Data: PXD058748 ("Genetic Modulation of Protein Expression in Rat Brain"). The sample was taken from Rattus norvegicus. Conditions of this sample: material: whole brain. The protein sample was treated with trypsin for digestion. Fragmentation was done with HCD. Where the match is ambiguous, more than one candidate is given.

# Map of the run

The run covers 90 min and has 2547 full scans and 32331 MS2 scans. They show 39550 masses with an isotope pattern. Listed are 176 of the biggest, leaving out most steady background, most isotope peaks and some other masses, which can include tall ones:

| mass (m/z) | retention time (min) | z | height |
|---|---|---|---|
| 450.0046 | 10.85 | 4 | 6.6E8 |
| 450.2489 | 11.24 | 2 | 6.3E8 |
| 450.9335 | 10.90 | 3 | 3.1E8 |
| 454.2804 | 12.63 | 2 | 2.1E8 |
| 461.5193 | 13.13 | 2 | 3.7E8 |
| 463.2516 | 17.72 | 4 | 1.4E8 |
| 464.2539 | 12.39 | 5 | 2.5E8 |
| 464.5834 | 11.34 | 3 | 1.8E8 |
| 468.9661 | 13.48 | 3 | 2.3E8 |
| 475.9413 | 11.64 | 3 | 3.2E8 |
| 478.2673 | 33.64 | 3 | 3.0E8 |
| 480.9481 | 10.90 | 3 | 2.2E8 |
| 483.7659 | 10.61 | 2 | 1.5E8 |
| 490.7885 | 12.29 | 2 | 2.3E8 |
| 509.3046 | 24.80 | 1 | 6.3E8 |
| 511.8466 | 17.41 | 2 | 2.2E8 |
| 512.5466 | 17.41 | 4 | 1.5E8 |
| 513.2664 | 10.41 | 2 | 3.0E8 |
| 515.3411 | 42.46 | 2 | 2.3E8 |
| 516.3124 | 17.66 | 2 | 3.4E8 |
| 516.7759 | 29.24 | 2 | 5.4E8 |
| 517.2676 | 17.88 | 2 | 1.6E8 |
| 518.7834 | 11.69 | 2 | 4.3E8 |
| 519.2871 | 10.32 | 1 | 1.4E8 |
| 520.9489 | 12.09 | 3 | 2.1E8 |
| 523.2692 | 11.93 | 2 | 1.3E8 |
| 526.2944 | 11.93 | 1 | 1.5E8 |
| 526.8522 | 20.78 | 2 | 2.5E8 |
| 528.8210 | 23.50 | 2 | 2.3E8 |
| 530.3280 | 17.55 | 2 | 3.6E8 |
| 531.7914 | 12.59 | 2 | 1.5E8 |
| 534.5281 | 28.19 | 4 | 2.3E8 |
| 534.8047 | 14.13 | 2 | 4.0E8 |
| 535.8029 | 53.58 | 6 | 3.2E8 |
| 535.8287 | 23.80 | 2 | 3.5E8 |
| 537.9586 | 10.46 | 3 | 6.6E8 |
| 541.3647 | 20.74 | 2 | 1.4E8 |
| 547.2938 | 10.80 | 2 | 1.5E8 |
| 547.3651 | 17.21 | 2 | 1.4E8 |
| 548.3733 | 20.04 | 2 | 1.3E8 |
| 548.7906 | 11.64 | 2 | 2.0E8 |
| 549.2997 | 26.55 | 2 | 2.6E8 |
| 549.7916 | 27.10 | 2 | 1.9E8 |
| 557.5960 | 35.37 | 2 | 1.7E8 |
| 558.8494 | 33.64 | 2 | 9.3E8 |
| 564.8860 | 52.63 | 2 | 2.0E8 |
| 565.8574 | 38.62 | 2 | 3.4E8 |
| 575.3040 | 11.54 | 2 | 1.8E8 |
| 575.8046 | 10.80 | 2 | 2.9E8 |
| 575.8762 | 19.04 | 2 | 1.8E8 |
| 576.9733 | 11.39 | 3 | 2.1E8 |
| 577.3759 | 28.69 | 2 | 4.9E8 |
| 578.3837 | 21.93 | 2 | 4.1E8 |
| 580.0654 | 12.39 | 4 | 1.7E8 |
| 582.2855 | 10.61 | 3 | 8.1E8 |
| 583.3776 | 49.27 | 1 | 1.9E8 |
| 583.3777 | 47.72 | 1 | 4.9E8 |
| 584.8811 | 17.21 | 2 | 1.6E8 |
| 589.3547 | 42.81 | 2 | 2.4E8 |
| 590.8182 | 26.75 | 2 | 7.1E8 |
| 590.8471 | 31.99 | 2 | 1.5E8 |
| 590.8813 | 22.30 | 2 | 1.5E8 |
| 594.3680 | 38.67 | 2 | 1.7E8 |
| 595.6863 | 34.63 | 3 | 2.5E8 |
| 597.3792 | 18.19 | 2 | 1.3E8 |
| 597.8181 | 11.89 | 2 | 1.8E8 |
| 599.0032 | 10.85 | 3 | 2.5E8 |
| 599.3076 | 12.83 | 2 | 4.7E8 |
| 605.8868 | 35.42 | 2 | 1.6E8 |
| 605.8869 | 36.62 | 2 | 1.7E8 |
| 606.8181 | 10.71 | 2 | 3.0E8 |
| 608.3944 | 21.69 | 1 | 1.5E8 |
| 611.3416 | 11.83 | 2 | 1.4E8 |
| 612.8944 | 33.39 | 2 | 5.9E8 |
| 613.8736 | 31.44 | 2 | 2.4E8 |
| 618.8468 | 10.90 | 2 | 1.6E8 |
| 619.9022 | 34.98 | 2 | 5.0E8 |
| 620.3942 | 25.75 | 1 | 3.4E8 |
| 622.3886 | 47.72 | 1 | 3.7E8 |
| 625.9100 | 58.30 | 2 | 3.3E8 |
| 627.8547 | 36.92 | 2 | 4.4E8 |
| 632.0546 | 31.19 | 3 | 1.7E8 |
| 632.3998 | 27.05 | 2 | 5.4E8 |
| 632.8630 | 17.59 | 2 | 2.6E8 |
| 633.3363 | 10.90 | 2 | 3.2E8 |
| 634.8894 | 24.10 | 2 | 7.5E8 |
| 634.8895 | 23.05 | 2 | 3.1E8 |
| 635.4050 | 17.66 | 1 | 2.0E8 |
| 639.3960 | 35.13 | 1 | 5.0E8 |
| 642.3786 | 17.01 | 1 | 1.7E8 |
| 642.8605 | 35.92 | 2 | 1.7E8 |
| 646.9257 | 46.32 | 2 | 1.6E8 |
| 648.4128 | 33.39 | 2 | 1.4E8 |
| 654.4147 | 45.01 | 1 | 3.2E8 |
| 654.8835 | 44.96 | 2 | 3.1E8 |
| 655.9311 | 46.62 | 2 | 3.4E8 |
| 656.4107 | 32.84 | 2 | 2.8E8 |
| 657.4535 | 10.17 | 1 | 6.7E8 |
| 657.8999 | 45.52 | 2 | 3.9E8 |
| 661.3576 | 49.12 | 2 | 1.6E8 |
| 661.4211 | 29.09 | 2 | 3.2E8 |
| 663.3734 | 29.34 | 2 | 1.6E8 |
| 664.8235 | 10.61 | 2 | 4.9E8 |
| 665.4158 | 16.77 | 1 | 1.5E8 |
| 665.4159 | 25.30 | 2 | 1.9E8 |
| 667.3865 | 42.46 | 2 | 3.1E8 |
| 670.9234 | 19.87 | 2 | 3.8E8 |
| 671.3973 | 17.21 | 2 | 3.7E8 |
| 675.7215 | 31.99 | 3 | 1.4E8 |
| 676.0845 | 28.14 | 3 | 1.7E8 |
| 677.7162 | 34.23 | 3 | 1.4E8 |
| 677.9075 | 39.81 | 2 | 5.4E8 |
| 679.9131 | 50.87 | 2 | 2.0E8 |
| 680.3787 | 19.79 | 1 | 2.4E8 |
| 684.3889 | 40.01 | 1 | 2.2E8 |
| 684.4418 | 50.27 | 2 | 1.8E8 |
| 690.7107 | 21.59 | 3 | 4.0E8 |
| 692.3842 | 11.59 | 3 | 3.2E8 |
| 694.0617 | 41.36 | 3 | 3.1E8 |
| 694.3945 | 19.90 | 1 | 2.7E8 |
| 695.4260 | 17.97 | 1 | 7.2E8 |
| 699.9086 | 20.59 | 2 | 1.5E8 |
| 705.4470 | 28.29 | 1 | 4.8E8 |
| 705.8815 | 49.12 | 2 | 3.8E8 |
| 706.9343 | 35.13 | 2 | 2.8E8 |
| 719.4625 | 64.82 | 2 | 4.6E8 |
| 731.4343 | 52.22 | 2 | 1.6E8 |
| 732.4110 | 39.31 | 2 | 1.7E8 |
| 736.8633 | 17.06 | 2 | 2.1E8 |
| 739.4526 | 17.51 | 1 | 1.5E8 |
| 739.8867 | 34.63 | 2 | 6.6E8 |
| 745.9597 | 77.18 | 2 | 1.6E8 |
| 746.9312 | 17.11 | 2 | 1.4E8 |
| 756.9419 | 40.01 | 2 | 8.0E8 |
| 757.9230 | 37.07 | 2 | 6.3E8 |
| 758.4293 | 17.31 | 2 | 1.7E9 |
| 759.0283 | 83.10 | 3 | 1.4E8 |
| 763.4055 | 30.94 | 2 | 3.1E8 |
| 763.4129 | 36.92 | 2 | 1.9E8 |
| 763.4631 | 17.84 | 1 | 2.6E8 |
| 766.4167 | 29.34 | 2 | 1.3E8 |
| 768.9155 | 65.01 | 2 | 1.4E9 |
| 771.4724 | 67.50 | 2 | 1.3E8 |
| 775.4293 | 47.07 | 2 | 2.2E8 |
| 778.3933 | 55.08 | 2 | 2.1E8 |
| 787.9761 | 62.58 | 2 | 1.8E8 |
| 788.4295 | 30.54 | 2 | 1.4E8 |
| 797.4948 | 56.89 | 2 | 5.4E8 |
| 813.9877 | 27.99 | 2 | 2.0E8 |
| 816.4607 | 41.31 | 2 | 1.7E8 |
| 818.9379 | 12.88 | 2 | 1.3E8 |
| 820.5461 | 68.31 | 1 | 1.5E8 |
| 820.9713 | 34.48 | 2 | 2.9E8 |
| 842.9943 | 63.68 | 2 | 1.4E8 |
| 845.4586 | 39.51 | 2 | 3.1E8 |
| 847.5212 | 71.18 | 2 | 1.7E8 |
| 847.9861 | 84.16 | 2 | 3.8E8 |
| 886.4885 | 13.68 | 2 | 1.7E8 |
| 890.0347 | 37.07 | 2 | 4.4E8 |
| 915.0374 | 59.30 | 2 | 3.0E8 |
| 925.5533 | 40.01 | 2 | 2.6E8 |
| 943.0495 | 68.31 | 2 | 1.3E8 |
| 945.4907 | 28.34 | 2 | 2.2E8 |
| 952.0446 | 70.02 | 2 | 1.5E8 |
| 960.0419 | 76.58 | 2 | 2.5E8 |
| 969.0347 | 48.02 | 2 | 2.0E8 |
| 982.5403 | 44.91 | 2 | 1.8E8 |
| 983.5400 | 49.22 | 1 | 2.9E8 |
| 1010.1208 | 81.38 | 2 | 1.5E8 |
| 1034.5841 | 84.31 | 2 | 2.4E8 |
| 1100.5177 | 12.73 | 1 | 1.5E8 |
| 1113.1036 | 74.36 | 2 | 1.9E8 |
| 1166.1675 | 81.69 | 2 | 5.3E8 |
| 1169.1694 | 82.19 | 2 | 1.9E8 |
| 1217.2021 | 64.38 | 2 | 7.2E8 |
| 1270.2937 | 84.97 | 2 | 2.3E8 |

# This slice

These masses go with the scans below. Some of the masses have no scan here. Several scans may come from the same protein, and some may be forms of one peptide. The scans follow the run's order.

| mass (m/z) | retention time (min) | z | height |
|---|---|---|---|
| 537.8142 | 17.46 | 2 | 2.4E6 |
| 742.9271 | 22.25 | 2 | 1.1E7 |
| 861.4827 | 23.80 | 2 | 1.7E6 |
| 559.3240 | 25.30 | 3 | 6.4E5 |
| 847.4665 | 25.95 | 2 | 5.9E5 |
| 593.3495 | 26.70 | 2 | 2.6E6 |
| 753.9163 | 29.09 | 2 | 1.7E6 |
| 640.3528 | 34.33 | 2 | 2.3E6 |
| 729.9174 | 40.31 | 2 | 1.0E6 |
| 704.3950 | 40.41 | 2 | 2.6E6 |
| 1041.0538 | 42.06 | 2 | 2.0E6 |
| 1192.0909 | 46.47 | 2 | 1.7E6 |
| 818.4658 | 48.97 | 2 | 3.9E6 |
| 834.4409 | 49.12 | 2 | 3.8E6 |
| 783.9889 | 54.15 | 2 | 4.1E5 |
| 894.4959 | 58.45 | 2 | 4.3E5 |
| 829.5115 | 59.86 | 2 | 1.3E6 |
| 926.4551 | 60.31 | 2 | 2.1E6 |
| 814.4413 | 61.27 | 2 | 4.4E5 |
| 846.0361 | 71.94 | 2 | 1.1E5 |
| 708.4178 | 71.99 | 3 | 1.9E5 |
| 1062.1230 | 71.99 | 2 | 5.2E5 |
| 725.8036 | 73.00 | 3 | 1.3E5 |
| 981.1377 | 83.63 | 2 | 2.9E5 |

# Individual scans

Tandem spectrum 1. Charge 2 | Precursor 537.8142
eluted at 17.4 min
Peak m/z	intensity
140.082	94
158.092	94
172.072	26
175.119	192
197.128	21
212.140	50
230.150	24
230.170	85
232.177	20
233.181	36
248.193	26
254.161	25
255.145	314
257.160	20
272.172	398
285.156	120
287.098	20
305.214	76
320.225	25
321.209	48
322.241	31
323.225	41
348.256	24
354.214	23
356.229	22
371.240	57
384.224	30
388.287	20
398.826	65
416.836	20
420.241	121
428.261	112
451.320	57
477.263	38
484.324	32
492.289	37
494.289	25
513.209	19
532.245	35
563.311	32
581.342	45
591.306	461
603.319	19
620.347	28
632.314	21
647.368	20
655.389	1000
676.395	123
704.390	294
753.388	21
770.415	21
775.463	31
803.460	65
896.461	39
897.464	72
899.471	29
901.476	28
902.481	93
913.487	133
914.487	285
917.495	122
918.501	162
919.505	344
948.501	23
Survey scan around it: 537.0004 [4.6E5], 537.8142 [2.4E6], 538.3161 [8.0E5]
Proposed peptide: [TMTpro]-DGNLVPR 99%
Protein: Isoform 6 of Kalirin (Kalrn, P97924-6) (or a close relative)
Interpreted peaks: {"y1-NH3": 158.092, "int. GN": 172.072, "y1": 175.119, "int. VP": 197.128, "y2-H2O": 254.161, "y2-NH3": 255.145, "y2": 272.172, "int. GNL": 285.156, "tag ion": 305.214, "y3-NH3": 354.214, "y3": 371.240, "int. GNLV": 384.224, "b1": 420.241, "b2": 477.263, "y4": 484.324, "a3": 563.311, "y5-NH3": 581.342, "b3": 591.306, "y6": 655.389, "a4": 676.395, "b4": 704.390, "a5": 775.463, "b5": 803.460}

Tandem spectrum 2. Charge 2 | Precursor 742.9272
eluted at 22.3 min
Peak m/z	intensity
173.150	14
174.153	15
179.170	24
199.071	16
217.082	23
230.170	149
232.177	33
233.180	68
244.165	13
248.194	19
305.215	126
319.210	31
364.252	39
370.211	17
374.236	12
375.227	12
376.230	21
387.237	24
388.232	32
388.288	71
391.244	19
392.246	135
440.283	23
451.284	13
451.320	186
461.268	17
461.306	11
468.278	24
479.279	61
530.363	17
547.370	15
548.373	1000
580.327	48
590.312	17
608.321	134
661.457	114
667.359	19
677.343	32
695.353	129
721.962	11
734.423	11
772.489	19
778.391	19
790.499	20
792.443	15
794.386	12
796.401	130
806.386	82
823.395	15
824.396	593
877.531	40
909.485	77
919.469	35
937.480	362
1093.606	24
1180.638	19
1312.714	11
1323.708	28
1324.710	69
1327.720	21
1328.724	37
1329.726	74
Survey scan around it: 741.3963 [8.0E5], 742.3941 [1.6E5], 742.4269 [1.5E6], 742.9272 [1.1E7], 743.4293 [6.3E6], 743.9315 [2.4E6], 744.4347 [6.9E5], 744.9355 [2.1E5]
Proposed peptide: [TMTpro]-SSESELPK[TMTpro] 99%
Protein: Centrosomal protein 170 (Cep170, A0A0G2K315)
Interpreted peaks: {"int. SE-H2O": 199.071, "int. SE": 217.082, "tag ion": 305.215, "a1": 364.252, "y4-NH3 2+": 387.237, "b1": 392.246, "a2": 451.284, "y1": 451.320, "b2-H2O": 461.268, "b2": 479.279, "y2-H2O": 530.363, "y2": 548.373, "a3": 580.327, "b3-H2O": 590.312, "b3": 608.321, "y3": 661.457, "a4": 667.359, "b4-H2O": 677.343, "b4": 695.353, "y4-H2O": 772.489, "y4": 790.499, "a5": 796.401, "b5-H2O": 806.386, "b5": 824.396, "y5": 877.531, "a6": 909.485, "b6-H2O": 919.469, "b6": 937.480, "y7": 1093.606}

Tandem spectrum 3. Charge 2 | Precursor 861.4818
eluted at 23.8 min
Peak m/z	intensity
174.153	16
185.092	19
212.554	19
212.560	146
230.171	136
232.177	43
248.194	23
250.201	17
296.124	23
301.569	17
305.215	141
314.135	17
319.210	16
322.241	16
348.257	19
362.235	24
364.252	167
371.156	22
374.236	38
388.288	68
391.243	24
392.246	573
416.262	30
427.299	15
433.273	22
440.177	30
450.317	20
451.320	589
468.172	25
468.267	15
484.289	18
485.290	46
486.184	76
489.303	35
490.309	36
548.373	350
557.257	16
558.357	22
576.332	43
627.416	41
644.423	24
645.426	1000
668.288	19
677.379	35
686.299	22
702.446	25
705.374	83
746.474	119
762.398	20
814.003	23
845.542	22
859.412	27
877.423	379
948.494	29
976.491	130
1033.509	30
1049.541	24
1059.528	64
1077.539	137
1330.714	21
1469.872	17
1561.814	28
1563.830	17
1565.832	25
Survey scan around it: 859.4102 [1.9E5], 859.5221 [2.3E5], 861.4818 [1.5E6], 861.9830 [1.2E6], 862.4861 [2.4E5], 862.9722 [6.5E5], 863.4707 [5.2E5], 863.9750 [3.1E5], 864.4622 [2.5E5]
Proposed peptide: [TMTpro]-SPSEGDVTPPK[TMTpro] 99%
Protein: CRACD like (Cracdl, A0A8I6AQQ3)
Interpreted peaks: {"int. PS": 185.092, "int. PSE-H2O": 296.124, "tag ion": 305.215, "int. PSE": 314.135, "a1": 364.252, "int. PSEG": 371.156, "b1": 392.246, "y1": 451.320, "int. PSEGD": 486.184, "b2": 489.303, "y2": 548.373, "b3": 576.332, "y3-H2O": 627.416, "y3": 645.426, "a4": 677.379, "b4": 705.374, "y4": 746.474, "b5": 762.398, "y5": 845.542, "b6-H2O": 859.412, "b6": 877.423, "a7": 948.494, "b7": 976.491, "a8": 1049.541, "b8-H2O": 1059.528, "b8": 1077.539, "y10": 1330.714}

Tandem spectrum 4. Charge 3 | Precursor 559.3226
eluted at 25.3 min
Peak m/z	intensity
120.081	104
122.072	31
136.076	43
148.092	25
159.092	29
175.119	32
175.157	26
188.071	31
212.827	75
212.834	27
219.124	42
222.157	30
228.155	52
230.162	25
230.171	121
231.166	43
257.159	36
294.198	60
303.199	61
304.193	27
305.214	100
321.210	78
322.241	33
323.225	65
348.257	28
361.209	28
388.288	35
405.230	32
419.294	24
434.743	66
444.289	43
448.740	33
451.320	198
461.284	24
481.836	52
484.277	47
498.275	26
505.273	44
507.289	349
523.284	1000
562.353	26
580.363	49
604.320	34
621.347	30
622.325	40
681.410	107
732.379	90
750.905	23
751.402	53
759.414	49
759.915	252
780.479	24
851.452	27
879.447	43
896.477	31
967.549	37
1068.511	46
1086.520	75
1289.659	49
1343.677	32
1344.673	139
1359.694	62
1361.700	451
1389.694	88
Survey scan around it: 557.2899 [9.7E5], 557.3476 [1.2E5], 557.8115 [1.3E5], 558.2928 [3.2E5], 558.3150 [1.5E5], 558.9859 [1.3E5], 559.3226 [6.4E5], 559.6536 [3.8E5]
Proposed peptide: [TMTpro]-RC[Carbamidomethyl]QFVTEK[TMTpro] 99%
Protein: Fructose-bisphosphate aldolase C (Aldoc, P09117)
Interpreted peaks: {"Imm-F": 120.081, "tag ion": 305.214, "b4 2+": 448.740, "y1": 451.320, "b5 2+": 498.275, "y2-H2O": 562.353, "y2": 580.363, "b2-NH3": 604.320, "b2": 621.347, "y3": 681.410, "b3-NH3": 732.379, "y4": 780.479, "b4-NH3": 879.447, "b4": 896.477}

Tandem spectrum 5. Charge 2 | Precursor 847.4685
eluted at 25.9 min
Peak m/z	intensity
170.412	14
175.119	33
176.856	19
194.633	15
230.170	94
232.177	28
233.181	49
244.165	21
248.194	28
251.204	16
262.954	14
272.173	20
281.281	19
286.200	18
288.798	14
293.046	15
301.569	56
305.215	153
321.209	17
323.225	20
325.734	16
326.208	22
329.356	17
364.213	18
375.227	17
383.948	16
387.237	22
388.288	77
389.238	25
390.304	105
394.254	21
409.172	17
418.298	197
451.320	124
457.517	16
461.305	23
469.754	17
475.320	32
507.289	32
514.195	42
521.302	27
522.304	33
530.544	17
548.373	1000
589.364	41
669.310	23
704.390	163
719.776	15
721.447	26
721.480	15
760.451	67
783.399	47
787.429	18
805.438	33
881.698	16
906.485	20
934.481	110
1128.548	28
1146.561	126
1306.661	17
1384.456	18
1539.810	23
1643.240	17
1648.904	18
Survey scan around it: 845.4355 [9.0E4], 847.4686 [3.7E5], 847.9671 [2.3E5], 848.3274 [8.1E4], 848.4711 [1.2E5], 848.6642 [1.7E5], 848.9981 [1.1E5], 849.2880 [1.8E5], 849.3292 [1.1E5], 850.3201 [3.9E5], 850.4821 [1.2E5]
Proposed peptide: [TMTpro]-IGNDTEPDPK[TMTpro] 99%
Protein: ATP-dependent RNA helicase (Ddx18, Q5XHY0)
Interpreted peaks: {"tag ion": 305.215, "a1": 390.304, "b1": 418.298, "y1": 451.320, "b2": 475.320, "y2": 548.373, "b3": 589.364, "b4": 704.390, "y4": 760.451, "b5-H2O": 787.429, "b5": 805.438, "a6": 906.485, "b6": 934.481, "b8-H2O": 1128.548, "b8": 1146.561}

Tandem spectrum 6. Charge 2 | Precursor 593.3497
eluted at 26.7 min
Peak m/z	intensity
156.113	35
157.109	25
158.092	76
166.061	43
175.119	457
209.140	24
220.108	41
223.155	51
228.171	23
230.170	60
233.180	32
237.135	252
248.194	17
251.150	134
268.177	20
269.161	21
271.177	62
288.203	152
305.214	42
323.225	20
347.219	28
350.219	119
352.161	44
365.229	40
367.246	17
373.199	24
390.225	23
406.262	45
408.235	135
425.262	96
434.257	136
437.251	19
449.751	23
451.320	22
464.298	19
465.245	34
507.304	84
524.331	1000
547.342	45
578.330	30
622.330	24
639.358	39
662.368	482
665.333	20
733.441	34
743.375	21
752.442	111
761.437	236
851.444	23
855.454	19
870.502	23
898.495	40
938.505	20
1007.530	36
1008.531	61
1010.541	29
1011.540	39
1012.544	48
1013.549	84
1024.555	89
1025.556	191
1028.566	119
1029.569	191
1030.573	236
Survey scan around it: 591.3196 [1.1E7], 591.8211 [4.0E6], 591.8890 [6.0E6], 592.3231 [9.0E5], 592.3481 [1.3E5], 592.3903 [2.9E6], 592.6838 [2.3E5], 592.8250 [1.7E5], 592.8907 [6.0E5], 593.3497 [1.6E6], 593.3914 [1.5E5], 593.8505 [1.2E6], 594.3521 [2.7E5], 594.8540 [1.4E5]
Proposed peptide: [TMTpro]-ELDVHLR 99%
Protein: Membrane-associated guanylate kinase, WW and PDZ domain-containing protein 2 (Magi2, O88382)
Interpreted peaks: {"y1-H2O": 157.109, "y1-NH3": 158.092, "y1": 175.119, "int. VH-CO": 209.140, "int. HL-CO": 223.155, "int. VH": 237.135, "int. HL": 251.150, "y2-NH3": 271.177, "y2": 288.203, "tag ion": 305.214, "int. VHL": 350.219, "int. DVH": 352.161, "a1": 406.262, "y3-NH3": 408.235, "y3": 425.262, "b1": 434.257, "b5 2+": 449.751, "int. LDVH": 465.245, "y4-NH3": 507.304, "y4": 524.331, "b2": 547.342, "y5-NH3": 622.330, "y5": 639.358, "b3": 662.368, "a4": 733.441, "y6": 752.442, "b4": 761.437, "a5": 870.502, "b5": 898.495}

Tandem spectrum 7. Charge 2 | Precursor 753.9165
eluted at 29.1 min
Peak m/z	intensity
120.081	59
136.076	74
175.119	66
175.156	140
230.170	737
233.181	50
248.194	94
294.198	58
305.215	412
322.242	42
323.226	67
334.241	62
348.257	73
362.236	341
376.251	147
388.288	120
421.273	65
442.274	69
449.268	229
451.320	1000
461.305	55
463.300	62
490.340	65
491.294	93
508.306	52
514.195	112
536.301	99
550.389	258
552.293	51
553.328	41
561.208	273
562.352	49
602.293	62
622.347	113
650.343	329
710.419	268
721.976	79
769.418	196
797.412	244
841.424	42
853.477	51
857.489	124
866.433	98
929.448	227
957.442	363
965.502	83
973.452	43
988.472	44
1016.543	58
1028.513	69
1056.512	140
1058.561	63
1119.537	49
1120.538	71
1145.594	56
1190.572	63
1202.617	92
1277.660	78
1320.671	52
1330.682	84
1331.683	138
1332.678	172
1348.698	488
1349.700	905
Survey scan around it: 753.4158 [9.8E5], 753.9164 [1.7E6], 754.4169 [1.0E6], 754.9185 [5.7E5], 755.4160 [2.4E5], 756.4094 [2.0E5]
Proposed peptide: [TMTpro]-GSSNFC[Carbamidomethyl]VK[TMTpro] 99%
Protein: S-adenosylhomocysteine hydrolase-like protein 1 (Ahcyl1, B5DFN2)
Interpreted peaks: {"Imm-F": 120.081, "tag ion": 305.215, "a1": 334.241, "b1": 362.236, "a2": 421.273, "b2": 449.268, "y1": 451.320, "a3": 508.306, "b3": 536.301, "y2": 550.389, "a4": 622.347, "b4": 650.343, "y3": 710.419, "a5": 769.418, "b5": 797.412, "y4": 857.489, "a6": 929.448, "b6": 957.442, "a7": 1028.513, "b7": 1056.512, "y6": 1058.561, "y7": 1145.594}

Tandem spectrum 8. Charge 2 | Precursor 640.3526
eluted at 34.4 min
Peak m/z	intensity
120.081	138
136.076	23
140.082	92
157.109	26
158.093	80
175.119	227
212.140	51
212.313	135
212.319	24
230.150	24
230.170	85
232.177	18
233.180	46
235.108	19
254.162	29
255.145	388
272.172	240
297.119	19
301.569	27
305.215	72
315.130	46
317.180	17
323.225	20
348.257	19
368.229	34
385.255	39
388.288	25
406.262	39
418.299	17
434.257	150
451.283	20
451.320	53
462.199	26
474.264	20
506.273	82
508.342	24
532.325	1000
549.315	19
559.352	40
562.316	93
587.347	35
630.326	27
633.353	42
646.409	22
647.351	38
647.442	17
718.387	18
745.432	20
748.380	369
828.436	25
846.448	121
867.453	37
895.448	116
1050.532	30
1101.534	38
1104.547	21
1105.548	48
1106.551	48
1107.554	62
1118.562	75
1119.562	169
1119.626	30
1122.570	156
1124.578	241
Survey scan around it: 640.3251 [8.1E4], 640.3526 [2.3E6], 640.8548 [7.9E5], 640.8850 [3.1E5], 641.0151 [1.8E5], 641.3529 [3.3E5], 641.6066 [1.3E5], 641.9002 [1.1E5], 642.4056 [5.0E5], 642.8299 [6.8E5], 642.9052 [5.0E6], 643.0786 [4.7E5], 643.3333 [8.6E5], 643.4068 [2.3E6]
Proposed peptide: [TMTpro]-EQADFLPR 99%
Protein: Leucine zipper putative tumor suppressor 3 (Lzts3, Q8K1Q4)
Interpreted peaks: {"Imm-F": 120.081, "y1-H2O": 157.109, "y1-NH3": 158.093, "y1": 175.119, "y2-H2O": 254.162, "y2-NH3": 255.145, "y2": 272.172, "tag ion": 305.215, "int. QAD": 315.130, "y3-NH3": 368.229, "y3": 385.255, "a1": 406.262, "b1": 434.257, "int. QADF": 462.199, "y4": 532.325, "b2": 562.316, "y5-NH3": 630.326, "b3": 633.353, "y5": 647.351, "y6": 718.387, "b4": 748.380, "y7-H2O": 828.436, "y7": 846.448, "a5": 867.453, "b5": 895.448}

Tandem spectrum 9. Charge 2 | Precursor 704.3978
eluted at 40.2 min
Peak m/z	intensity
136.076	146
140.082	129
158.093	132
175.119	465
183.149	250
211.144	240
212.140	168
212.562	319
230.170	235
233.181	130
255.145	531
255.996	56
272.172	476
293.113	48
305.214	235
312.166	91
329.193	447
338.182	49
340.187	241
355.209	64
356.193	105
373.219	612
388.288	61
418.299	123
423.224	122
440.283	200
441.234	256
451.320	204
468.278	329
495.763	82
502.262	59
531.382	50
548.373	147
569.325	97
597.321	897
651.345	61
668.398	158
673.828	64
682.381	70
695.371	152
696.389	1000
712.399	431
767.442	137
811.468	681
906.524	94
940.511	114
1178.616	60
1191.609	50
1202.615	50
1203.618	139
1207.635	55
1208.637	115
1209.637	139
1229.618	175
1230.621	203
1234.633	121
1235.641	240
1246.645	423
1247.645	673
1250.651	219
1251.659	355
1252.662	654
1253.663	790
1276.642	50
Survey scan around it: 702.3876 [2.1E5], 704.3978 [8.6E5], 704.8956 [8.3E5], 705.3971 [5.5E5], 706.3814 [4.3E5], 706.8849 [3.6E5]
Proposed peptide: [TMTpro]-YEVPLETPR 99%
Protein: Lysosomal alpha-glucosidase (Gaa, Q6P7A9)
Interpreted peaks: {"Imm-Y": 136.076, "y1-NH3": 158.093, "y1": 175.119, "int. PL-CO": 183.149, "int. PL": 211.144, "y2-NH3": 255.145, "y2": 272.172, "tag ion": 305.214, "int. PLE": 340.187, "y3-H2O": 355.209, "y3-NH3": 356.193, "y3": 373.219, "a1": 440.283, "int. PLET": 441.234, "b1": 468.278, "y4": 502.262, "a2": 569.325, "b2": 597.321, "a3": 668.398, "y6-NH3": 695.371, "b3": 696.389, "y6": 712.399, "y7": 811.468, "b5": 906.524, "y8": 940.511}

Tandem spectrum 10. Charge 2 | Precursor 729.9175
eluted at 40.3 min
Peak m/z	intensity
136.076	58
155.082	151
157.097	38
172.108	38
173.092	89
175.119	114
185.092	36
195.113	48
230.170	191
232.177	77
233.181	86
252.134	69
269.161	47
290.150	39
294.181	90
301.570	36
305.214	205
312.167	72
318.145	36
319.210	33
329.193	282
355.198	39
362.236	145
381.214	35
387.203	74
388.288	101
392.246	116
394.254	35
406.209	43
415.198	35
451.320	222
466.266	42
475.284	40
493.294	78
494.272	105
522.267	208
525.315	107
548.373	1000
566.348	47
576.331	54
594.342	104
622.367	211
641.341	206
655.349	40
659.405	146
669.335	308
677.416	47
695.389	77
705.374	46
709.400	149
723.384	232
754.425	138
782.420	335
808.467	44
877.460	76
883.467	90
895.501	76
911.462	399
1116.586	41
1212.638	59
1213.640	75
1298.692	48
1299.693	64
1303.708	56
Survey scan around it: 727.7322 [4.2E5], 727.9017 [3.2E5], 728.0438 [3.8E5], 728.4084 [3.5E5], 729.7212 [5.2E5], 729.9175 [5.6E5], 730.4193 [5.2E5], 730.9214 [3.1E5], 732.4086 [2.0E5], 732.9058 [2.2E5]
Proposed peptide: [TMTpro]-GC[Carbamidomethyl]FLEPK[TMTpro] 99%
Protein: Glycerophosphocholine phosphodiesterase GPCPD1 (Gpcpd1, Q80VJ4)
Interpreted peaks: {"tag ion": 305.214, "b1": 362.236, "y1": 451.320, "a2": 494.272, "b2": 522.267, "y2": 548.373, "a3": 641.341, "y3-H2O": 659.405, "b3": 669.335, "y3": 677.416, "a4": 754.425, "b4": 782.420, "a5": 883.467, "b5": 911.462}

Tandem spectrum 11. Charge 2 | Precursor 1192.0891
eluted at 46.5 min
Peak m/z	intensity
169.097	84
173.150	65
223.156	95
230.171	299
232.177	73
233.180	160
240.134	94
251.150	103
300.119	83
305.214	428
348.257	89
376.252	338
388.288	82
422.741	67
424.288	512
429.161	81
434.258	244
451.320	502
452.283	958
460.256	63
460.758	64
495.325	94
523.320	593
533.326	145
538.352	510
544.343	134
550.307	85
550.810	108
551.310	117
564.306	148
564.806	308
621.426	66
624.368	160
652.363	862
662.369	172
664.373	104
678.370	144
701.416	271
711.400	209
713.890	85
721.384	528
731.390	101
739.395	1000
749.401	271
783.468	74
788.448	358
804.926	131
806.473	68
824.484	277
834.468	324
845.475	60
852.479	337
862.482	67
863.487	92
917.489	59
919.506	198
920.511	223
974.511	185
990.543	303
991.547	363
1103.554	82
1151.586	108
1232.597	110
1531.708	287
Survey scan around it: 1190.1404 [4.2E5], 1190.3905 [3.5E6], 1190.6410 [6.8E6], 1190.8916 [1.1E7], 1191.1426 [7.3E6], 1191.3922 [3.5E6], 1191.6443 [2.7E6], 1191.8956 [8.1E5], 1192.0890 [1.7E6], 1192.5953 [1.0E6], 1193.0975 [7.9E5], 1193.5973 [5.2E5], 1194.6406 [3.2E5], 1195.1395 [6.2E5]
Proposed peptide: [TMTpro]-FAESLPSDEEGESYSK[TMTpro] 99%
Protein: Proenkephalin-A (Penk, P04094)
Interpreted peaks: {"int. PSD": 300.119, "tag ion": 305.214, "a1": 424.288, "int. PSDE": 429.161, "y1": 451.320, "b1": 452.283, "a2": 495.325, "b2": 523.320, "y2": 538.352, "a3": 624.368, "b3": 652.363, "y3": 701.416, "a4": 711.400, "b4-H2O": 721.384, "b4": 739.395, "y4": 788.448, "a5": 824.484, "b5-H2O": 834.468, "b5": 852.479, "y5": 917.489, "y6": 974.511, "y7": 1103.554, "b8": 1151.586, "y8": 1232.597, "y11": 1531.708}

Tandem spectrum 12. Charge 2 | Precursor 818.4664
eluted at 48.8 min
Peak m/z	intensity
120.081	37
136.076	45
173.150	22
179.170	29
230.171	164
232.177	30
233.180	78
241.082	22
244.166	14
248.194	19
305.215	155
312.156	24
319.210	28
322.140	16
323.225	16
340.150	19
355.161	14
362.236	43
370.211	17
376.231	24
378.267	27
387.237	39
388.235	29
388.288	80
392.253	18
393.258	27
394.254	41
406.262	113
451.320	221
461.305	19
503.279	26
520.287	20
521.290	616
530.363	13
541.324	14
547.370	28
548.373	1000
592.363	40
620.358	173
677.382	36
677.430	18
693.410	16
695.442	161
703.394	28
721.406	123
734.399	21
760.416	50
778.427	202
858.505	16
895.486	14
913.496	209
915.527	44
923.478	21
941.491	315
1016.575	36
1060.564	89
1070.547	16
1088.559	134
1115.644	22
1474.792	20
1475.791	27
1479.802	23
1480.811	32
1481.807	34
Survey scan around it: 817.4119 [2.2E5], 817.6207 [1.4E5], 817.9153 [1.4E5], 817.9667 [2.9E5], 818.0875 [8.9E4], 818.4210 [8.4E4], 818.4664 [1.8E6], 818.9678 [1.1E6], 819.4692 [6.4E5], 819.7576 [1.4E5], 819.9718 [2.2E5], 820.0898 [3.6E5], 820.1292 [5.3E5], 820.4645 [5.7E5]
Proposed peptide: [TMTpro]-TDVTGYFPK[TMTpro] 99%
Protein: Lysosomal alpha-glucosidase (Gaa, Q6P7A9)
Interpreted peaks: {"Imm-F": 120.081, "Imm-Y": 136.076, "tag ion": 305.215, "int. TGY": 322.140, "a1": 378.267, "b1": 406.262, "y1": 451.320, "b2-H2O": 503.279, "b2": 521.290, "y2-H2O": 530.363, "y2": 548.373, "a3": 592.363, "b3": 620.358, "y3-H2O": 677.430, "a4": 693.410, "y3": 695.442, "b4-H2O": 703.394, "b4": 721.406, "b5-H2O": 760.416, "b5": 778.427, "y4": 858.505, "a6": 913.496, "y5": 915.527, "b6-H2O": 923.478, "b6": 941.491, "y6": 1016.575, "a7": 1060.564, "b7-H2O": 1070.547, "b7": 1088.559, "y7": 1115.644}

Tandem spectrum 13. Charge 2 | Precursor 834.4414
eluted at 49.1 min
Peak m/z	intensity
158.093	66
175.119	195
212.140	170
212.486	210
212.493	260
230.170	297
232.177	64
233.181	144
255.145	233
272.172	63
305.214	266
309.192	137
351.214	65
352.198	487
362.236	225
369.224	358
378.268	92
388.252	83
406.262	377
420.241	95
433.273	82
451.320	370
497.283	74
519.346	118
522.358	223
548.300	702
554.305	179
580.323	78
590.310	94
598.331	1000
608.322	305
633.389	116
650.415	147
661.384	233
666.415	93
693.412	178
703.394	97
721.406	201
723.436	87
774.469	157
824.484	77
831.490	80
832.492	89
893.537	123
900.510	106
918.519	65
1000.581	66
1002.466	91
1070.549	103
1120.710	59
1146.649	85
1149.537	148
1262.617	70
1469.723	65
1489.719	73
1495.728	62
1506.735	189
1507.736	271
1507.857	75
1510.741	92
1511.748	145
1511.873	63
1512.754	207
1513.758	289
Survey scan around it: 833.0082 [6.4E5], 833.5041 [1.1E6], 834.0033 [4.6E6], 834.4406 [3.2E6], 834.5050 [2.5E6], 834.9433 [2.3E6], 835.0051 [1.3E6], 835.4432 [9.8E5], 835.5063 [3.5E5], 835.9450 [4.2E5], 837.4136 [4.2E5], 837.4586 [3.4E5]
Proposed peptide: [TMTpro]-TLFGTMDTQPPR 99%
Protein: Solute carrier family 35 member G2 (Slc35g2, Q5M7A3)
Interpreted peaks: {"y1-NH3": 158.093, "y1": 175.119, "y2-NH3": 255.145, "y2": 272.172, "tag ion": 305.214, "y3-H2O": 351.214, "y3-NH3": 352.198, "y3": 369.224, "a1": 378.268, "b1": 406.262, "y4": 497.283, "b2": 519.346, "y5-H2O": 580.323, "y5": 598.331, "b3": 666.415, "b4": 723.436, "b5": 824.484, "y9": 1002.466, "b7": 1070.549, "y10": 1149.537, "y11": 1262.617}

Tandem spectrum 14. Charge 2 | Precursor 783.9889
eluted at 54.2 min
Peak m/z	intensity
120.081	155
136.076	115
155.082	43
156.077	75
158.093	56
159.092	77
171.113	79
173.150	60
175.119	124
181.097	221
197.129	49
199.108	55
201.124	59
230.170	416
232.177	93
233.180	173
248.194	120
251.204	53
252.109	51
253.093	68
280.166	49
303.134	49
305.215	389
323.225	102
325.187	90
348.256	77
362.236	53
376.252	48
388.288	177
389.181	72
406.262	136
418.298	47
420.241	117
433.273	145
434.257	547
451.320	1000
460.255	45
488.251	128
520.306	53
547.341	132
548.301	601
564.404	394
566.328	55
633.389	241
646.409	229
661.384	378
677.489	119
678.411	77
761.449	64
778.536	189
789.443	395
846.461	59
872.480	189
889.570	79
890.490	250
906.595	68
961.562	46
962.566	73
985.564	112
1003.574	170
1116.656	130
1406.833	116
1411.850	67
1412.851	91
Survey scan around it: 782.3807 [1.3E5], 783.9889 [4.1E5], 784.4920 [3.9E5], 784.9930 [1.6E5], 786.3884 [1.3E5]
Proposed peptide: [TMTpro]-ENIQTLLK[TMTpro] 99%
Protein: Ankycorbin (Rai14, Q5U312)
Interpreted peaks: {"tag ion": 305.215, "a1": 406.262, "b1": 434.257, "y1": 451.320, "a2": 520.306, "b2": 548.301, "y2": 564.404, "a3": 633.389, "b3": 661.384, "y3": 677.489, "a4": 761.449, "y4": 778.536, "b4": 789.443, "b5-H2O": 872.480, "y5-NH3": 889.570, "b5": 890.490, "y5": 906.595, "b6-H2O": 985.564, "b6": 1003.574, "b7": 1116.656}

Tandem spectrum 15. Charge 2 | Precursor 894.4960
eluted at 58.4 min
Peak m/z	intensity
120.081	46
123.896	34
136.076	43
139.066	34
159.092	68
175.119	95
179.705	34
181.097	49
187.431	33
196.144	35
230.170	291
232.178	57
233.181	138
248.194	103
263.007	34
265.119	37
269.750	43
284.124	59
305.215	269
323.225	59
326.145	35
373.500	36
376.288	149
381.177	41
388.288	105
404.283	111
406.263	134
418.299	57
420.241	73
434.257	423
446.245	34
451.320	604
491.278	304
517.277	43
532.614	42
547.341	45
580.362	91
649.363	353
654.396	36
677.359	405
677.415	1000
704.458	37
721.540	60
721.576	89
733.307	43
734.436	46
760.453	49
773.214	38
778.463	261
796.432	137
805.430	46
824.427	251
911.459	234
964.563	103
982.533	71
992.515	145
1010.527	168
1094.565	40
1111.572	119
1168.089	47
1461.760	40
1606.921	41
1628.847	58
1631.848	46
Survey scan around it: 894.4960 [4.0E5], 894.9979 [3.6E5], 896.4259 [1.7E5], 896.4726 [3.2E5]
Proposed peptide: [TMTpro]-EGWFSVTPEK[TMTpro] 99%
Protein: Trimethylguanosine synthase (Tgs1, P85107)
Interpreted peaks: {"Imm-F": 120.081, "Imm-W": 159.092, "tag ion": 305.215, "a1": 406.263, "b1": 434.257, "y1": 451.320, "b2": 491.278, "y2": 580.362, "y8 2+": 649.363, "b3": 677.359, "y3": 677.415, "y4-H2O": 760.453, "y4": 778.463, "a4": 796.432, "b4": 824.427, "b5": 911.459, "y6": 964.563, "a6": 982.533, "b6-H2O": 992.515, "b6": 1010.527, "b7": 1111.572}

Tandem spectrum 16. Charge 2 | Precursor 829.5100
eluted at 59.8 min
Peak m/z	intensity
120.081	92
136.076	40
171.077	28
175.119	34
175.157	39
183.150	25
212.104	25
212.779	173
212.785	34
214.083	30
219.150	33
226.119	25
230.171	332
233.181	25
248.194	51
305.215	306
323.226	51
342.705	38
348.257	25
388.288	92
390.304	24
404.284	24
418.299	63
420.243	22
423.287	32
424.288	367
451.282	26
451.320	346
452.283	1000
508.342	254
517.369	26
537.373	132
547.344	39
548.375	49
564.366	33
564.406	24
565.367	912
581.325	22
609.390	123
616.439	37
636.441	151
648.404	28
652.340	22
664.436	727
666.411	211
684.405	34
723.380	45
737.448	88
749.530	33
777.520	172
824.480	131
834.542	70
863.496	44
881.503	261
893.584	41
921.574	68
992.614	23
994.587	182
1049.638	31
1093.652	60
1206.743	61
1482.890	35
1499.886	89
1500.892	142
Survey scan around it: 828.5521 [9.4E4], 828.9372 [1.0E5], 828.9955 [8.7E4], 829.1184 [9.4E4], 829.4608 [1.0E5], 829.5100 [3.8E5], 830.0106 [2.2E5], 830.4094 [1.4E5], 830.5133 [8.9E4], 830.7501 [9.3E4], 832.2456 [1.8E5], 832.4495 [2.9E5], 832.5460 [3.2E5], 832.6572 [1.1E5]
Proposed peptide: [TMTpro]-FLVIGSAGTGK[TMTpro] 99%
Protein: Ras-related protein Rab-4B (Rab4b, P51146)
Interpreted peaks: {"Imm-F": 120.081, "tag ion": 305.215, "a1": 424.288, "y1": 451.320, "b1": 452.283, "y2": 508.342, "a2": 537.373, "b2": 565.367, "y3": 609.390, "a3": 636.441, "y4-H2O": 648.404, "b3": 664.436, "y4": 666.411, "y5": 737.448, "a4": 749.530, "b4": 777.520, "y6": 824.480, "b5": 834.542, "y7-H2O": 863.496, "y7": 881.503, "a6": 893.584, "b6": 921.574, "b7": 992.614, "y8": 994.587, "b8": 1049.638, "y9": 1093.652, "y10": 1206.743}

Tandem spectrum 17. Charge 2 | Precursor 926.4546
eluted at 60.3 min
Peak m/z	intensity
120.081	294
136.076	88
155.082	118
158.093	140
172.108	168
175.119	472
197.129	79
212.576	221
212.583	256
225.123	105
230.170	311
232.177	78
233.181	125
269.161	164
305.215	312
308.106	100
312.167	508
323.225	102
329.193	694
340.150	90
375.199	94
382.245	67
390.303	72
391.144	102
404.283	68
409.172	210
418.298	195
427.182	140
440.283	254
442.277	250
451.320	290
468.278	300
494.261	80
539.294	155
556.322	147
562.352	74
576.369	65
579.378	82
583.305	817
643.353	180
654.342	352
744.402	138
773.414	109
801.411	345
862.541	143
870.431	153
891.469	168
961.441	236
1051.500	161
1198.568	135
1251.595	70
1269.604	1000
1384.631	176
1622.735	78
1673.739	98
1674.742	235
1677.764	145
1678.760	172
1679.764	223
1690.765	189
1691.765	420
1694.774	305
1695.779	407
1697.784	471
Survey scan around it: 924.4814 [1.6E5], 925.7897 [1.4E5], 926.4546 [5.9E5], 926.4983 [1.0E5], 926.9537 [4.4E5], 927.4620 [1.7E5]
Proposed peptide: [TMTpro]-YDAFC[Carbamidomethyl]FTSNLPGR 99%
Protein: Hyaluronan and proteoglycan link protein 4 (Hapln4, A0ABK0LGA2)
Interpreted peaks: {"Imm-F": 120.081, "Imm-Y": 136.076, "int. PG": 155.082, "y1-NH3": 158.093, "y1": 175.119, "tag ion": 305.215, "int. FC[Carbamidomethyl]": 308.106, "y3-NH3": 312.167, "y3": 329.193, "a1": 440.283, "y4": 442.277, "b1": 468.278, "y5-NH3": 539.294, "y5": 556.322, "b2": 583.305, "y6": 643.353, "b3": 654.342, "y7": 744.402, "a4": 773.414, "b4": 801.411, "y8": 891.469, "b5": 961.441, "y9": 1051.500, "y10": 1198.568, "y11-H2O": 1251.595, "y11": 1269.604, "y12": 1384.631}

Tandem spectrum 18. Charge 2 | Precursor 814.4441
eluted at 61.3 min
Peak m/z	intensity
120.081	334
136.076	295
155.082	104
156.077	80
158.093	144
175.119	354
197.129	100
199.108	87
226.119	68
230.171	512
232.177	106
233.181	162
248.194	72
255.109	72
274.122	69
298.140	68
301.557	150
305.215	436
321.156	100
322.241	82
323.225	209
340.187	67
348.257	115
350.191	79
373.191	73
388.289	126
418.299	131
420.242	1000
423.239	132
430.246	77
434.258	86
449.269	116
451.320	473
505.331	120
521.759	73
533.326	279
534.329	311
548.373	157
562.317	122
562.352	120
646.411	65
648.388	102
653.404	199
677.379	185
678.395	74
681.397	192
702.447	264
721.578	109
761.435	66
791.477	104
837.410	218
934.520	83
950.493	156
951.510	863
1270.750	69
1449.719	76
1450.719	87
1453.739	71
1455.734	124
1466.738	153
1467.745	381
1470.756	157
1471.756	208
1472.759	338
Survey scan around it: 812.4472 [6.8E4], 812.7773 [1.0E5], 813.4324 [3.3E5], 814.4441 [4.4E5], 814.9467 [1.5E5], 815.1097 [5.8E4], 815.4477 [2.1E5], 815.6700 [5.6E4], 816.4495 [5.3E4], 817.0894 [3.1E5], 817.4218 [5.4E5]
Proposed peptide: [TMTpro]-GSLDC[Carbamidomethyl]LVQIYR 99%
Protein: Mitochondrial basic amino acids transporter (Slc25a29, Q5HZE0)
Interpreted peaks: {"Imm-Y": 136.076, "y1-NH3": 158.093, "y1": 175.119, "tag ion": 305.215, "y2-NH3": 321.156, "int. C[Carbamidomethyl]LV": 373.191, "b2": 449.269, "b3": 562.352, "b4": 677.379, "y5": 678.395, "y6": 791.477, "b5": 837.410, "b6": 950.493, "y7": 951.510}

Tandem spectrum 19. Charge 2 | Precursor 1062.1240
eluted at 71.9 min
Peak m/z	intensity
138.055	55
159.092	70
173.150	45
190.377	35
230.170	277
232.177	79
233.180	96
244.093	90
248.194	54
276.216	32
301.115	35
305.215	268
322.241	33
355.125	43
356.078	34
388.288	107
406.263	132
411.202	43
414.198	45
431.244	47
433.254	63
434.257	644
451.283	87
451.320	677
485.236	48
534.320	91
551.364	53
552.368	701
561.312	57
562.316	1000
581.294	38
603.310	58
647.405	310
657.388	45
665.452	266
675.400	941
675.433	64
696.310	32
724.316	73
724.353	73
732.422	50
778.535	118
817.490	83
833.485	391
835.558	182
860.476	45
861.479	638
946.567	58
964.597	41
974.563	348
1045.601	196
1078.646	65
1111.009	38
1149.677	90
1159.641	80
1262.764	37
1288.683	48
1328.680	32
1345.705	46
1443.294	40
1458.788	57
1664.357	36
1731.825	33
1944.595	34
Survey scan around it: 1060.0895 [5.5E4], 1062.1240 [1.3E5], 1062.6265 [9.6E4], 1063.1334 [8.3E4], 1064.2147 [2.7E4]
Proposed peptide: [TMTpro]-EQLWLANEGLITK[TMTpro] 99%
Protein: IQ motif containing GTPase activating protein 1 (Iqgap1, A0A8I6AJK7)
Interpreted peaks: {"Imm-W": 159.092, "int. NE": 244.093, "int. NEG": 301.115, "tag ion": 305.215, "a1": 406.263, "int. NEGL": 414.198, "b1": 434.257, "y1": 451.320, "a2": 534.320, "y2": 552.368, "b2": 562.316, "a3": 647.405, "b3-H2O": 657.388, "y3": 665.452, "b3": 675.400, "y4": 778.535, "a4": 833.485, "y5": 835.558, "b4": 861.479, "a5": 946.567, "y6": 964.597, "b5": 974.563, "b6": 1045.601, "y7": 1078.646, "y8": 1149.677, "b7": 1159.641, "y9": 1262.764, "b8": 1288.683, "b9-NH3": 1328.680, "b9": 1345.705, "b10": 1458.788}

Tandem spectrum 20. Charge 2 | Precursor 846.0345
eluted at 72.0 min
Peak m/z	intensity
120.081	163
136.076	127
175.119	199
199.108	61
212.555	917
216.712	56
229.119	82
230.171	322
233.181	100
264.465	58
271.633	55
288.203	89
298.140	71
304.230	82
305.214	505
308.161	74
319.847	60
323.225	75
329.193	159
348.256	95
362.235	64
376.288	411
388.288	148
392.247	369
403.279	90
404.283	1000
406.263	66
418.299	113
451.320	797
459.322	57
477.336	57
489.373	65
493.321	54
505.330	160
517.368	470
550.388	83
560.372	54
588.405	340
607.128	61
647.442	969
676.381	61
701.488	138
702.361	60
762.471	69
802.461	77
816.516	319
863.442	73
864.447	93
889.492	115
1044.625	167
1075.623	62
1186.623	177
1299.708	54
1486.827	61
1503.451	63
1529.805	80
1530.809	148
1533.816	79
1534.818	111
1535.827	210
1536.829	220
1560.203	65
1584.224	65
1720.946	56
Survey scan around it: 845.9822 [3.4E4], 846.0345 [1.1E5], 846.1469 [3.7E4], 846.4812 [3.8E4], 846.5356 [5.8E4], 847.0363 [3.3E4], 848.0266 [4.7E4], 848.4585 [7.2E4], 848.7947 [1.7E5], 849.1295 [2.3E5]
Proposed peptide: [TMTpro]-VIAIDIDPVK[TMTpro] 99%
Protein: Trimethylguanosine synthase (Tgs1, P85107)
Interpreted peaks: {"int. ID": 229.119, "tag ion": 305.214, "a1": 376.288, "b1": 404.283, "y1": 451.320, "a2": 489.373, "b2": 517.368, "y2": 550.388, "b3": 588.405, "y3": 647.442, "b4": 701.488, "y4": 762.471, "b5": 816.516, "b7": 1044.625}

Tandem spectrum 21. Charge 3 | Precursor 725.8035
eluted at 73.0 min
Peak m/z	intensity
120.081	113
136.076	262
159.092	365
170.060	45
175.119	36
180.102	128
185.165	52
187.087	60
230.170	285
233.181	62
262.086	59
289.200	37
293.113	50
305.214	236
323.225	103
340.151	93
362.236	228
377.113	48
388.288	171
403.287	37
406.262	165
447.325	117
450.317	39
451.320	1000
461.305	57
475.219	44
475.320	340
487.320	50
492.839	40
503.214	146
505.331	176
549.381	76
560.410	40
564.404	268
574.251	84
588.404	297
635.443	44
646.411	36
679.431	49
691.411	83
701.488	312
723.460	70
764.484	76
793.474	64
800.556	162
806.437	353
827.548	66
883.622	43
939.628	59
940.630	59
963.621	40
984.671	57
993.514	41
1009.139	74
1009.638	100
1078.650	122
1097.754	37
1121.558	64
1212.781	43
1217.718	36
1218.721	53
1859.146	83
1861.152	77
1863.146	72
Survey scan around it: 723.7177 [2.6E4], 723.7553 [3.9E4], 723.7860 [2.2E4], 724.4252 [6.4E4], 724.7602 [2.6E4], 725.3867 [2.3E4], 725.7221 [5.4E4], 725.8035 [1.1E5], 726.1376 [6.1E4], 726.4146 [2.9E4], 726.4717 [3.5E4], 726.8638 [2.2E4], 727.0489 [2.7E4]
Proposed peptide: [TMTpro]-GIILVYDITK[TMTpro]K[TMTpro] 99%
Protein: Ras-related protein Rab-12 (Rab12, P35284)
Interpreted peaks: {"Imm-Y": 136.076, "tag ion": 305.214, "b1": 362.236, "a2": 447.325, "y1": 451.320, "b2": 475.320, "y3 2+": 492.839, "y4 2+": 549.381, "a3": 560.410, "b3": 588.404, "b4": 701.488, "b5": 800.556, "y2": 883.622, "b6": 963.621, "y3": 984.671, "b7": 1078.650, "y4": 1097.754, "y5": 1212.781}

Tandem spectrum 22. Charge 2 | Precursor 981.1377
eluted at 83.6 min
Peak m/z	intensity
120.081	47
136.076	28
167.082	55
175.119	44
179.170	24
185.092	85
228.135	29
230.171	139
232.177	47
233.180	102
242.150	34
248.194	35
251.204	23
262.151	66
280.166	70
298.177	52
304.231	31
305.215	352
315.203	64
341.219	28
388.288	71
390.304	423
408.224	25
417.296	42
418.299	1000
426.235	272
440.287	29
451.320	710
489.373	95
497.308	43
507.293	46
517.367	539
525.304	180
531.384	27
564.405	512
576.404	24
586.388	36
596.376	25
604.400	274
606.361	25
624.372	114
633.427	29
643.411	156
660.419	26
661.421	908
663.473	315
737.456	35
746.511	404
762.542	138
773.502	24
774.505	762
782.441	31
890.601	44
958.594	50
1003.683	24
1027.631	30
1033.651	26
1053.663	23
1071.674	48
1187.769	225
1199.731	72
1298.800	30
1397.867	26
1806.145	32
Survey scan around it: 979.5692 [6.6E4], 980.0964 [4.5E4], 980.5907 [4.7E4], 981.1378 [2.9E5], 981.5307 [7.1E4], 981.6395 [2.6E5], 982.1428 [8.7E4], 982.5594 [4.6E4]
Proposed peptide: [TMTpro]-LVSGIPSLQVVLK[TMTpro] 99%
Protein: Voltage-dependent N-type calcium channel subunit alpha-1B (Cacna1b, Q02294) (or a close relative)
Interpreted peaks: {"int. PS-H2O": 167.082, "int. PS": 185.092, "int. QV": 228.135, "int. LQ": 242.150, "int. IPS-H2O": 280.166, "int. IPS": 298.177, "tag ion": 305.215, "int. LQV": 341.219, "a1": 390.304, "b1": 418.299, "int. PSLQ": 426.235, "int. LQVV": 440.287, "y1": 451.320, "a2": 489.373, "b2": 517.367, "int. PSLQV": 525.304, "y2": 564.405, "a3": 576.404, "b3-H2O": 586.388, "b3": 604.400, "int. PSLQVV": 624.372, "a4": 633.427, "b4-H2O": 643.411, "b4": 661.421, "y3": 663.473, "a5": 746.511, "y4": 762.542, "b5": 774.505, "y5": 890.601, "b7": 958.594, "y6": 1003.683, "b8-H2O": 1053.663, "b8": 1071.674, "y8": 1187.769, "b9": 1199.731, "b10": 1298.800, "b11": 1397.867}

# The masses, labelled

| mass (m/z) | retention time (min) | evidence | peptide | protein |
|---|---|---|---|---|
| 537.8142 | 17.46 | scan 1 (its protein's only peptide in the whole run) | [TMTpro]-DGNLVPR | Kalrn (or a close relative) (rests on one peptide) |
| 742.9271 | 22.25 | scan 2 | [TMTpro]-SSESELPK[TMTpro] | Cep170 |
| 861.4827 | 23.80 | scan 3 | [TMTpro]-SPSEGDVTPPK[TMTpro] | Cracdl |
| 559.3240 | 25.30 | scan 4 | [TMTpro]-RC[Carbamidomethyl]QFVTEK[TMTpro] | Aldoc |
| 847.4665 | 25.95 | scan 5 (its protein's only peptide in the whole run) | [TMTpro]-IGNDTEPDPK[TMTpro] | Ddx18 (rests on one peptide) |
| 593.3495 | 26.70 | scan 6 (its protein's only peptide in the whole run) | [TMTpro]-ELDVHLR | Magi2 (rests on one peptide) |
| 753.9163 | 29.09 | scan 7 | [TMTpro]-GSSNFC[Carbamidomethyl]VK[TMTpro] | Ahcyl1 |
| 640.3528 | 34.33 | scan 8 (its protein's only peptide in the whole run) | [TMTpro]-EQADFLPR | Lzts3 (rests on one peptide) |
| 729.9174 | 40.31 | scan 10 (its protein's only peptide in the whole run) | [TMTpro]-GC[Carbamidomethyl]FLEPK[TMTpro] | Gpcpd1 (rests on one peptide) |
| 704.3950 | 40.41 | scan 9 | [TMTpro]-YEVPLETPR | Gaa |
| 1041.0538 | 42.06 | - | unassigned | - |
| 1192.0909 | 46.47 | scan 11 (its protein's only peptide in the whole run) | [TMTpro]-FAESLPSDEEGESYSK[TMTpro] | Penk (rests on one peptide) |
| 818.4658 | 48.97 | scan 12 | [TMTpro]-TDVTGYFPK[TMTpro] | Gaa |
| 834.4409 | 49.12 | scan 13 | [TMTpro]-TLFGTMDTQPPR | Slc35g2 |
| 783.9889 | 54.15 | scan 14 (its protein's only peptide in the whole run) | [TMTpro]-ENIQTLLK[TMTpro] | Rai14 (rests on one peptide) |
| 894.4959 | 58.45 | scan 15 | [TMTpro]-EGWFSVTPEK[TMTpro] | Tgs1 |
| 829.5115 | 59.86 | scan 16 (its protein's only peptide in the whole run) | [TMTpro]-FLVIGSAGTGK[TMTpro] | Rab4b (rests on one peptide) |
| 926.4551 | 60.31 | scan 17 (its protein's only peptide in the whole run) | [TMTpro]-YDAFC[Carbamidomethyl]FTSNLPGR | Hapln4 (rests on one peptide) |
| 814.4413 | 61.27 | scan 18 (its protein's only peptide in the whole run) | [TMTpro]-GSLDC[Carbamidomethyl]LVQIYR | Slc25a29 (rests on one peptide) |
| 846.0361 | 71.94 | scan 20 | [TMTpro]-VIAIDIDPVK[TMTpro] | Tgs1 |
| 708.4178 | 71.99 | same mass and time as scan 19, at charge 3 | [TMTpro]-EQLWLANEGLITK[TMTpro] | Iqgap1 |
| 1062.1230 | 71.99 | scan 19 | [TMTpro]-EQLWLANEGLITK[TMTpro] | Iqgap1 |
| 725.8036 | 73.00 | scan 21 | [TMTpro]-GIILVYDITK[TMTpro]K[TMTpro] | Rab12 |
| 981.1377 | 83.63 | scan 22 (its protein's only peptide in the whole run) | [TMTpro]-LVSGIPSLQVVLK[TMTpro] | Cacna1b (or a close relative) (rests on one peptide) |

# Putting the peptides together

- Scans 9 and 12: 2 peptides of Lysosomal alpha-glucosidase (Gaa, Q6P7A9). These scans cover residues 191-199 and 761-769 of its 953 residues.
- Scans 15 and 20: 2 peptides of Trimethylguanosine synthase (Tgs1, P85107). These scans cover residues 661-670 and 709-718 of its 850 residues.